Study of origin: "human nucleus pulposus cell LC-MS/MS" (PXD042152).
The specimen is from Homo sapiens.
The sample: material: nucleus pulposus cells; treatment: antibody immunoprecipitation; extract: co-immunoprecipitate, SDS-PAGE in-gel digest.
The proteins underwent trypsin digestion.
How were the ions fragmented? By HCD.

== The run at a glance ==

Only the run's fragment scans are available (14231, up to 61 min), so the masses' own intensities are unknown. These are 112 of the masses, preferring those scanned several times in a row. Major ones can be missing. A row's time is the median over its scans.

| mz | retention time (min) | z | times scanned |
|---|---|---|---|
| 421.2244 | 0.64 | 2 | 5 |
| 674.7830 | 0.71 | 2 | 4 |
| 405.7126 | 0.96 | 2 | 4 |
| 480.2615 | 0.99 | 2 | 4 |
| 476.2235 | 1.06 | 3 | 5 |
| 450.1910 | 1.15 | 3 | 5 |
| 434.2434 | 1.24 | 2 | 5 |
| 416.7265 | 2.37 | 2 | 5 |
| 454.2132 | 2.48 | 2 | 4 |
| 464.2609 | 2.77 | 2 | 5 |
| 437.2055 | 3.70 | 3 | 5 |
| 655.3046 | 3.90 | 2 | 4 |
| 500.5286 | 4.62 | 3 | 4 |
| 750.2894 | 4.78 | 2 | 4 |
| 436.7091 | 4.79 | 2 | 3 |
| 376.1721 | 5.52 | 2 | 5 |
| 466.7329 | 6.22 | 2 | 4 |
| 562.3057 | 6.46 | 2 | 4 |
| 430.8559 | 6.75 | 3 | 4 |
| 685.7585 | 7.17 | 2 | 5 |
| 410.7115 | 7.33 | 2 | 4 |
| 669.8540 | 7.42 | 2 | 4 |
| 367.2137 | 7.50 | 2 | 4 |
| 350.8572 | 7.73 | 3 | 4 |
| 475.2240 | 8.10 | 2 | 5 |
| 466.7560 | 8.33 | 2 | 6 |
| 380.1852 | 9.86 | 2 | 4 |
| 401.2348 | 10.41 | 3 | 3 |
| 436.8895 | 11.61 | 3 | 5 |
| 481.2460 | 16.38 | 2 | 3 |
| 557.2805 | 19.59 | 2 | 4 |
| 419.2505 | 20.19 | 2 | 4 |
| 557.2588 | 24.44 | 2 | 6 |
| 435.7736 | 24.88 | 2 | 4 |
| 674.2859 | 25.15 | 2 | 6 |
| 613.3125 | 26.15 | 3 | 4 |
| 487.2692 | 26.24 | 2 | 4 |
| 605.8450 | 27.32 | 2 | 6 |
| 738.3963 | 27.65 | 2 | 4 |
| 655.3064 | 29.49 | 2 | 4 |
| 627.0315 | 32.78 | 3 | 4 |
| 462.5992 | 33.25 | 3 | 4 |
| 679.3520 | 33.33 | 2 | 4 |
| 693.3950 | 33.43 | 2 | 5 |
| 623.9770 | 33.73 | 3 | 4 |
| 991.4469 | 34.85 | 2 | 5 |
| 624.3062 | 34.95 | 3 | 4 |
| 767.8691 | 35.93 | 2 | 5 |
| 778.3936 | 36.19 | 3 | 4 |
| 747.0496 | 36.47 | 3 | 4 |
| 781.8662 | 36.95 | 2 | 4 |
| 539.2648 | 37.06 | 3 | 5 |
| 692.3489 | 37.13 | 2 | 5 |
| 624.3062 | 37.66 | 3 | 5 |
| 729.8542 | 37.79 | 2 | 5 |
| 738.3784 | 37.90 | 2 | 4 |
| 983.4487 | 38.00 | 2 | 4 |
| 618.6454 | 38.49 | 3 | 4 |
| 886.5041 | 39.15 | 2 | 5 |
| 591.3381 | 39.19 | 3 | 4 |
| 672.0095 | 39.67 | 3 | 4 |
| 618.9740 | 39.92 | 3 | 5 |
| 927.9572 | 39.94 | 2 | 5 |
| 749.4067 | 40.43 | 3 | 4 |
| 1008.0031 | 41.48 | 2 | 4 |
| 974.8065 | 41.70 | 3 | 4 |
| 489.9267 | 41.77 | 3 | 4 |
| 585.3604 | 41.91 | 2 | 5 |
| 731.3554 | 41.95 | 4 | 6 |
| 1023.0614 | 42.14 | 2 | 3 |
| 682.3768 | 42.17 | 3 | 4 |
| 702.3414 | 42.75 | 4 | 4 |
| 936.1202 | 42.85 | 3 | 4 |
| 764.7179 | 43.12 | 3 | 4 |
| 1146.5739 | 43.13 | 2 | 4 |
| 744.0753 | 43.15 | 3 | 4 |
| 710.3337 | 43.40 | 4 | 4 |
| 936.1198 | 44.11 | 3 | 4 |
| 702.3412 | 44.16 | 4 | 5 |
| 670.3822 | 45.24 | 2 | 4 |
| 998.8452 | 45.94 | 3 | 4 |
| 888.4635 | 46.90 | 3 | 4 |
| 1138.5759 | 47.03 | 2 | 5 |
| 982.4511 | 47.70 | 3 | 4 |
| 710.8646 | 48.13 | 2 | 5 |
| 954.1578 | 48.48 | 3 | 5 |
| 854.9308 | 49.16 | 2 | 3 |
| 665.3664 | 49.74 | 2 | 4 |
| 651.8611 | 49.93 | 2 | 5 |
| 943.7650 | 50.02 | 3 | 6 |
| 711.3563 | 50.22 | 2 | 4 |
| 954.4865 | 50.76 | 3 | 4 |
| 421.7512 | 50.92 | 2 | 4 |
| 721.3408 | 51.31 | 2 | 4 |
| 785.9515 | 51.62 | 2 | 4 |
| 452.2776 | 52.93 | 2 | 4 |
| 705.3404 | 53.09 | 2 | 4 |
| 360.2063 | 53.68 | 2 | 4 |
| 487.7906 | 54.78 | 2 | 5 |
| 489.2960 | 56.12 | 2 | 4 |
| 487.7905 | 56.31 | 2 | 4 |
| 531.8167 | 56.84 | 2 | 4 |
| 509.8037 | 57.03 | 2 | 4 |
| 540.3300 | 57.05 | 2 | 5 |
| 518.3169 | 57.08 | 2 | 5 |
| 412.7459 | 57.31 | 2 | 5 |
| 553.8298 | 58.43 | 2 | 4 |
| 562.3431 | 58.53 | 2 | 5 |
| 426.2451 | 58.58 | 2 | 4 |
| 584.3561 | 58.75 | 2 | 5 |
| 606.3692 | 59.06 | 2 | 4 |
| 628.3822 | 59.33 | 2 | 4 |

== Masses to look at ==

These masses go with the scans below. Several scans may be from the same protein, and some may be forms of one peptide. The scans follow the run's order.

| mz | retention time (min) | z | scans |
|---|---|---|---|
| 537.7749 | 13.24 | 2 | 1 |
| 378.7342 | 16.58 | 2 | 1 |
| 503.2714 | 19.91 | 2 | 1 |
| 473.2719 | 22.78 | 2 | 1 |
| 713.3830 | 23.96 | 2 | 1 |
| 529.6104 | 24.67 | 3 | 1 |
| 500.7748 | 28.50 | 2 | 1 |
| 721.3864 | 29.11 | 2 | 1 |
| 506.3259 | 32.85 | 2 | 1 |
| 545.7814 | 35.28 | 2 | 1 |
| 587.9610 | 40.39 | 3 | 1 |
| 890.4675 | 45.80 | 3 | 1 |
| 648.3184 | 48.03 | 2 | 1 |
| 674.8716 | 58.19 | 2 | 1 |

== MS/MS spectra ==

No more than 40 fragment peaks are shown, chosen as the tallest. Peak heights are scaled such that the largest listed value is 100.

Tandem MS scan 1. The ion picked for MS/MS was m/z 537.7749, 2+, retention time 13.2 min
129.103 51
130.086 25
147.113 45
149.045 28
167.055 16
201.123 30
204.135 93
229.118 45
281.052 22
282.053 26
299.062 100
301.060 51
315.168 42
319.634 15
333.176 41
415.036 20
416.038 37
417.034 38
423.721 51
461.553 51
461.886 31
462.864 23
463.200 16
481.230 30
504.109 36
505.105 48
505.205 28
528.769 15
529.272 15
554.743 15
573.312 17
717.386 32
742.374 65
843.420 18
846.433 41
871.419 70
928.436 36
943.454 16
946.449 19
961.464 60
Possible sequences: {"LDELRDEGK": 0.99}
Protein: Albumin (ALB, P02768)
Annotated peaks: y1-H2O (129.103) | y1-NH3 (130.086) | y1 (147.113) | a2 (201.123) | y2 (204.135) | b2 (229.118) | y3-H2O (315.168) | y3 (333.176) | y7++ (423.721) | y8++ (481.230) | p-H2O++ (528.769) | p-H2O++ 13C (529.272) | y6 (717.386) | b6 (742.374) | a7 (843.420) | y7 (846.433) | b7 (871.419) | b8 (928.436) | y8-H2O (943.454) | y8 (961.464)

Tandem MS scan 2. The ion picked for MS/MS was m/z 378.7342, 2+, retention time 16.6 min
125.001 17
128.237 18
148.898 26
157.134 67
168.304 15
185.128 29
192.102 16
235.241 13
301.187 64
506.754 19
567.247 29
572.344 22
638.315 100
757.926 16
Possible sequences: {"ALVATPGK": 0.35}
Protein: Nucleolin (NCL, P19338), if the peptide is right
Annotated peaks: a2 (157.134) | b2 (185.128) | y3 (301.187) | y6 (572.344)

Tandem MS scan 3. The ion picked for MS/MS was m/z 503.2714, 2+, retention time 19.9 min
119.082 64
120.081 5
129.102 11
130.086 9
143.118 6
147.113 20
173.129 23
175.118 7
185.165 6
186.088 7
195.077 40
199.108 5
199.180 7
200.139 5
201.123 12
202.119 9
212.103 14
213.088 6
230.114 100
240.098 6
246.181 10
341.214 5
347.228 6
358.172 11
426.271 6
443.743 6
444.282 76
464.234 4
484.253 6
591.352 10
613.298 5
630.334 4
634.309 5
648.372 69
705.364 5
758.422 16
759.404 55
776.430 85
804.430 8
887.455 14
Possible sequences: {"TQQGFPTVK": 0.99}
Protein: Nuclear factor of activated T-cells 5 (NFAT5, O94916)
Annotated peaks: Imm-F (120.081) | y1-H2O (129.102) | y1-NH3 (130.086) | y1 (147.113) | int. TV-CO (173.129) | int. QG (186.088) | int. PT (199.108) | int. TV (201.123) | a2 (202.119) | b2-H2O (212.103) | b2-NH3 (213.088) | b2 (230.114) | y2 (246.181) | y3 (347.228) | b3 (358.172) | y4-H2O (426.271) | y8-H2O++ (443.743) | y4 (444.282) | y5 (591.352) | y6 (648.372) | y7-H2O (758.422) | y7-NH3 (759.404) | y7 (776.430) | y8-NH3 (887.455)

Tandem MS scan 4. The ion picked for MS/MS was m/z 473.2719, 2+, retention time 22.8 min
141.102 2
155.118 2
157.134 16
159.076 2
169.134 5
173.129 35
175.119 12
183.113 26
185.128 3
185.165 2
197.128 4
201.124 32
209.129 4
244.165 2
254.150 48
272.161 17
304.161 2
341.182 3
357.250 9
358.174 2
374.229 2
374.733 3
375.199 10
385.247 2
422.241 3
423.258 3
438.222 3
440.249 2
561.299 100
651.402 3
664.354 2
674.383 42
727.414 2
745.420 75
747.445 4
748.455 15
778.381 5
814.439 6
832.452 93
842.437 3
Possible sequences: {"ISAISVAER": 0.99}
Protein: ATP-dependent DNA/RNA helicase DHX36 (DHX36, Q9H2U1) (or a close relative)
Annotated peaks: int. AI-CO (157.134) | int. SA (159.076) | a2 (173.129) | y1 (175.119) | b2-H2O (183.113) | int. AI (185.128) | b2 (201.124) | a3 (244.165) | b3-H2O (254.150) | b3 (272.161) | y2 (304.161) | a4 (357.250) | y3-NH3 (358.174) | y3 (375.199) | b4 (385.247) | y5 (561.299) | y6 (674.383) | y7-H2O (727.414) | y7 (745.420) | y8-H2O (814.439) | y8 (832.452)

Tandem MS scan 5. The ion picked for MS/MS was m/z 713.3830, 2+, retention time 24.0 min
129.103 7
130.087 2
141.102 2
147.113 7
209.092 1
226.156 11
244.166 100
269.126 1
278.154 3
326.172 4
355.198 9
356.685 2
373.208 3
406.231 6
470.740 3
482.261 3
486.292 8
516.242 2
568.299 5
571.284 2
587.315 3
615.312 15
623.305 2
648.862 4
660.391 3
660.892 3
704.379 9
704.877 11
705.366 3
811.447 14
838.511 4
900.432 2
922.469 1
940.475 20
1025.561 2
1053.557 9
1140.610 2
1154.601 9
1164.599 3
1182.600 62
Possible sequences: {"ERETVPVELEPK": 0.99}
Protein: OTU domain-containing protein 4 (OTUD4, Q01804)
Annotated peaks: y1-H2O (129.103) | y1-NH3 (130.087) | y1 (147.113) | y2-H2O (226.156) | y2 (244.166) | b2-NH3 (269.126) | int. PVE (326.172) | y3-H2O (355.198) | b6++ (356.685) | y3 (373.208) | y7++ (406.231) | b8++ (470.740) | y4 (486.292) | b4 (516.242) | int. PVELE (568.299) | a5 (587.315) | b5 (615.312) | y11++ (648.862) | p-H2O++ (704.379) | p-H2O++ 13C (704.877) | b8-H2O (922.469) | b8 (940.475) | a9 (1025.561) | b9 (1053.557) | y10 (1140.610) | a10 (1154.601) | b10-H2O (1164.599) | b10 (1182.600)

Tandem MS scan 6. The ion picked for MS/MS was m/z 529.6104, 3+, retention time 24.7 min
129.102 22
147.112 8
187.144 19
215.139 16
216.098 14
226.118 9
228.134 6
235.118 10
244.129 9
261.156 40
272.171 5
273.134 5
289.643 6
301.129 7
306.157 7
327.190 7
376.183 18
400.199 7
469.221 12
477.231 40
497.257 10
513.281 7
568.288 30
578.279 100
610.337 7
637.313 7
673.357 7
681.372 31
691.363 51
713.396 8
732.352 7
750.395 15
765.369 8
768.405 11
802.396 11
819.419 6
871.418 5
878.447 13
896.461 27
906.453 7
Possible sequences: {"APHYVLSQLTTDNK": 0.99}
Protein: Nuclear factor of activated T-cells 5 (NFAT5, O94916)
Annotated peaks: y1-H2O (129.102) | y1 (147.112) | int. LT-CO (187.144) | int. LT (215.139) | int. SQ (216.098) | int. PH (235.118) | y2-NH3 (244.129) | y2 (261.156) | int. HY-CO (273.134) | y5++ (289.643) | int. HY (301.129) | b3 (306.157) | y3 (376.183) | int. HYV (400.199) | b4 (469.221) | y4 (477.231) | int. HYVL (513.281) | b5 (568.288) | y5 (578.279) | int. PHYVL (610.337) | y6-H2O (673.357) | b6 (681.372) | y6 (691.363) | b7-H2O (750.395) | b7 (768.405) | y7-NH3 (802.396) | y7 (819.419) | b8-H2O (878.447) | b8 (896.461) | y8 (906.453)

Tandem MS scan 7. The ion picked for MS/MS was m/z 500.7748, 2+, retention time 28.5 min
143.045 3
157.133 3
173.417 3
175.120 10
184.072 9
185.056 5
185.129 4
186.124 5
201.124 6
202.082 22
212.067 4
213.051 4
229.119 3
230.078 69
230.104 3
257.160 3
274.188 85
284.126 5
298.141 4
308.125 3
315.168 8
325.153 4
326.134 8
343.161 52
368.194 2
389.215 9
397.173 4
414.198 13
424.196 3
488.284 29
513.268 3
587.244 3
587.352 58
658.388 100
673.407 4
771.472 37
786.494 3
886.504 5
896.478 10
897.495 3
Possible sequences: {"NDLAVVDVR": 0.99}
Protein: Nucleolin (NCL, P19338)
Annotated peaks: int. LA-CO (157.133) | y1 (175.120) | int. LA (185.129) | int. DL-CO (201.124) | a2 (202.082) | b2-H2O (212.067) | b2-NH3 (213.051) | int. DL (229.119) | b2 (230.078) | y2-NH3 (257.160) | y2 (274.188) | a3 (315.168) | b3-H2O (325.153) | b3-NH3 (326.134) | b3 (343.161) | y3 (389.215) | b4-NH3 (397.173) | b4 (414.198) | y4 (488.284) | b5 (513.268) | y5 (587.352) | y6 (658.388) | y7 (771.472) | y8 (886.504)

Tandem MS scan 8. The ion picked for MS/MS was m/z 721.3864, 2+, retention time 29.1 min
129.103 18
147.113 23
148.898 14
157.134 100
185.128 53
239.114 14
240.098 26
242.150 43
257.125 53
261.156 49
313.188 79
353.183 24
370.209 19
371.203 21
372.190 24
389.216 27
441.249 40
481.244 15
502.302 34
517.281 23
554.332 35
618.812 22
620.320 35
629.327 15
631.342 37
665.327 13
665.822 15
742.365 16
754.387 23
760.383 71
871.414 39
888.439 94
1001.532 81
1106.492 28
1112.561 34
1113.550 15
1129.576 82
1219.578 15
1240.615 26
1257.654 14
Possible sequences: {"ALQQLQEELQNK": 0.99}
Protein: Myomegalin (PDE4DIP, Q5VU43)
Annotated peaks: y1-H2O (129.103) | y1 (147.113) | a2 (157.134) | b2 (185.128) | int. LQ (242.150) | int. QQ (257.125) | y2 (261.156) | b3 (313.188) | int. LQQ (370.209) | y3-H2O (371.203) | y3-NH3 (372.190) | y3 (389.216) | b4 (441.249) | y4 (502.302) | b5 (554.332) | y10-H2O++ (620.320) | y10++ (629.327) | y5 (631.342) | y6-H2O (742.365) | y6 (760.383) | y7-NH3 (871.414) | y7 (888.439) | y8 (1001.532) | y9-NH3 (1112.561) | y9 (1129.576) | y10-NH3 (1240.615) | y10 (1257.654)

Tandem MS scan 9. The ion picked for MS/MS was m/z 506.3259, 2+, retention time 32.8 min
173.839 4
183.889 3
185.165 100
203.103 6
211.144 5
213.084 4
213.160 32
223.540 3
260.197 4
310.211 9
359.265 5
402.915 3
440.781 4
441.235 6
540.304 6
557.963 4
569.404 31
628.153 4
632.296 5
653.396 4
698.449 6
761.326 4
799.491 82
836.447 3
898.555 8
Possible sequences: {"LVTEPLVLK": 0.99}
Protein: Kinesin-like protein KIF1C (KIF1C, O43896)
Annotated peaks: a2 (185.165) | int. PL (211.144) | b2 (213.160) | y2 (260.197) | int. PLV (310.211) | y3 (359.265) | y8-H2O++ (440.781) | int. TEPL (441.235) | b5 (540.304) | y5 (569.404) | b6 (653.396) | y6 (698.449) | y7 (799.491) | y8 (898.555)

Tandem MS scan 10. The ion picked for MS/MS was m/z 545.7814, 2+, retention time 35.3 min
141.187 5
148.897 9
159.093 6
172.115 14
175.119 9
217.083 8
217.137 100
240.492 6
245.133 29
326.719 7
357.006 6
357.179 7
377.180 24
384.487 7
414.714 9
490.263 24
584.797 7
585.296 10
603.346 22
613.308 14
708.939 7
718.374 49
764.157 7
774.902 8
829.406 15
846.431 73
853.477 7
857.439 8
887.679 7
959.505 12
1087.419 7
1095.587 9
Possible sequences: {"MLQDLLSDR": 0.99}
Protein: Myomegalin (PDE4DIP, Q5VU43)
Annotated peaks: y1 (175.119) | a2 (217.137) | b2 (245.133) | int. LQD (357.179) | y3 (377.180) | y7-H2O++ (414.714) | y4 (490.263) | y5 (603.346) | y6 (718.374) | y7-NH3 (829.406) | y7 (846.431)

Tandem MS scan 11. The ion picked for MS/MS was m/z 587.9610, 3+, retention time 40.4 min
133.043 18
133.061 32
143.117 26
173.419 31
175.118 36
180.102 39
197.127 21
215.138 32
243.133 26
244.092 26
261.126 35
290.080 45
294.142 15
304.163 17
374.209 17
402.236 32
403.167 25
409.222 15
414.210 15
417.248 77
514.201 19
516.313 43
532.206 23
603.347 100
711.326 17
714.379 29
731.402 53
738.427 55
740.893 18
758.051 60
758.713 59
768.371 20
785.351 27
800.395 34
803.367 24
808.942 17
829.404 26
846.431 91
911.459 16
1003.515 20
Possible sequences: {"EIC[Carbamidomethyl]ELTGIDQSVLER": 0.99}
Protein: Unconventional myosin-Ib (MYO1B, O43795)
Annotated peaks: Imm-C(cam) (133.043) | y1 (175.118) | a2 (215.138) | b2 (243.133) | int. DQ (244.092) | int. C[Carbamidomethyl]E (290.080) | y2 (304.163) | b3 (403.167) | y3 (417.248) | b4-H2O (514.201) | y4 (516.313) | b4 (532.206) | y5 (603.347) | y6-NH3 (714.379) | y6 (731.402) | b7-H2O (785.351) | b7 (803.367) | y7-NH3 (829.404) | y7 (846.431)

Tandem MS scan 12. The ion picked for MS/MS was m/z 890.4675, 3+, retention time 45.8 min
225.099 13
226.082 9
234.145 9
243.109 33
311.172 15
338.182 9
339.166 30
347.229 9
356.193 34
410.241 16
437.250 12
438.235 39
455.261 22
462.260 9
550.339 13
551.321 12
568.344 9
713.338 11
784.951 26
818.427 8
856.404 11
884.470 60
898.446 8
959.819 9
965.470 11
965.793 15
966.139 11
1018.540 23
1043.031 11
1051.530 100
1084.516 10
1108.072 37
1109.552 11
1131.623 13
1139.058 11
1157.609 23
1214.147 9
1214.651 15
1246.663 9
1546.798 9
Possible sequences: {"QNIVLPSDEKGELDLSLENLDLSK": 0.90}
Protein: OTU domain-containing protein 4 (OTUD4, Q01804)
Annotated peaks: b2-H2O (225.099) | b2-NH3 (226.082) | y2 (234.145) | b2 (243.109) | b3-H2O (338.182) | b3-NH3 (339.166) | y3 (347.229) | b3 (356.193) | b4-H2O (437.250) | b4-NH3 (438.235) | b4 (455.261) | y4 (462.260) | b5-H2O (550.339) | b5-NH3 (551.321) | b5 (568.344) | y7 (818.427) | p-H2O+++ (884.470) | y9 (1018.540) | y19++ (1051.530) | y20++ (1108.072) | y10 (1131.623) | y21++ (1157.609) | y22++ (1214.147) | y22++ 13C (1214.651) | y11 (1246.663)

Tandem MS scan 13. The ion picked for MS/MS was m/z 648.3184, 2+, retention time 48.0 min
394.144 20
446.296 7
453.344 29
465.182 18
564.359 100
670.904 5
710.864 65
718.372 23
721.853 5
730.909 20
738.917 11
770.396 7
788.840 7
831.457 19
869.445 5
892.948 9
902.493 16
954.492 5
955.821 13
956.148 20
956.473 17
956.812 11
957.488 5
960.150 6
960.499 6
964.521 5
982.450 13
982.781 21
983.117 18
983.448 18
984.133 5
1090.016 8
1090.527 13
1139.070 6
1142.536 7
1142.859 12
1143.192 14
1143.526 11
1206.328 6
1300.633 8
Possible sequences: {"[Formyl]-SFMALSQDIQK": 0.35}
Protein: Caprin-1 (CAPRIN1, Q14444), if the peptide is right
Annotated peaks: b3 (394.144) | b4 (465.182) | y6 (718.372) | y7 (831.457) | y8 (902.493)

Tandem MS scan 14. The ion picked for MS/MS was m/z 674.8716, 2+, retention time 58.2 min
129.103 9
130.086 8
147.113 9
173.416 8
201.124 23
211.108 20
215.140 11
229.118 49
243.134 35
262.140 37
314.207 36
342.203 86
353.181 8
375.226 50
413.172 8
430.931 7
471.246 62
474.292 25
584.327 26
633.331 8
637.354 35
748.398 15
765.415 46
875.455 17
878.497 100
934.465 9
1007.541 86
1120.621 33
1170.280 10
Possible sequences: {"[Formyl]-TVLELQYVLDK": 0.90}
Protein: Caprin-1 (CAPRIN1, Q14444)
Annotated peaks: y1-H2O (129.103) | y1-NH3 (130.086) | y1 (147.113) | a2 (201.124) | b2-H2O (211.108) | int. LE-CO (215.140) | b2 (229.118) | int. LE (243.134) | y2 (262.140) | a3 (314.207) | b3 (342.203) | y3 (375.226) | b4 (471.246) | y4 (474.292) | b5 (584.327) | y5 (637.354) | y6-NH3 (748.398) | y6 (765.415) | b7 (875.455) | y7 (878.497) | y8 (1007.541) | y9 (1120.621)

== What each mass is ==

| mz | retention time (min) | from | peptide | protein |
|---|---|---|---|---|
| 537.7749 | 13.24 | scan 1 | LDELRDEGK | ALB |
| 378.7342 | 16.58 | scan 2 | ALVATPGK (only a guess) | NCL, if the peptide is right |
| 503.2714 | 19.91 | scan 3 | TQQGFPTVK | NFAT5 |
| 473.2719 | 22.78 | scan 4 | ISAISVAER | DHX36 (or a close relative) |
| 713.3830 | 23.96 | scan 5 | ERETVPVELEPK | OTUD4 |
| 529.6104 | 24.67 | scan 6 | APHYVLSQLTTDNK | NFAT5 |
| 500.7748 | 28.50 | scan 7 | NDLAVVDVR | NCL |
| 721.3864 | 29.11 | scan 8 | ALQQLQEELQNK | PDE4DIP |
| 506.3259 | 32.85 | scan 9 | LVTEPLVLK | KIF1C |
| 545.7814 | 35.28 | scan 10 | MLQDLLSDR | PDE4DIP |
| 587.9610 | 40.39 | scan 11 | EIC[Carbamidomethyl]ELTGIDQSVLER | MYO1B |
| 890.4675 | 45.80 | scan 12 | QNIVLPSDEKGELDLSLENLDLSK | OTUD4 |
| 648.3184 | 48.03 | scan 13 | [Formyl]-SFMALSQDIQK (only a guess) | CAPRIN1, if the peptide is right |
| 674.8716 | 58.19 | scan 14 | [Formyl]-TVLELQYVLDK | CAPRIN1 |

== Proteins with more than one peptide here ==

- Scans 3 and 6: 2 peptides of Nuclear factor of activated T-cells 5 (NFAT5, O94916). These scans cover residues 232-245 and 309-317 of its 1531 residues.
- Scans 5 and 12: 2 peptides of OTU domain-containing protein 4 (OTUD4, Q01804). These scans cover residues 878-901 and 971-982 of its 1114 residues.
- Scans 8 and 10: 2 peptides of Myomegalin (PDE4DIP, Q5VU43). These scans cover residues 403-414 and 626-634 of its 2346 residues.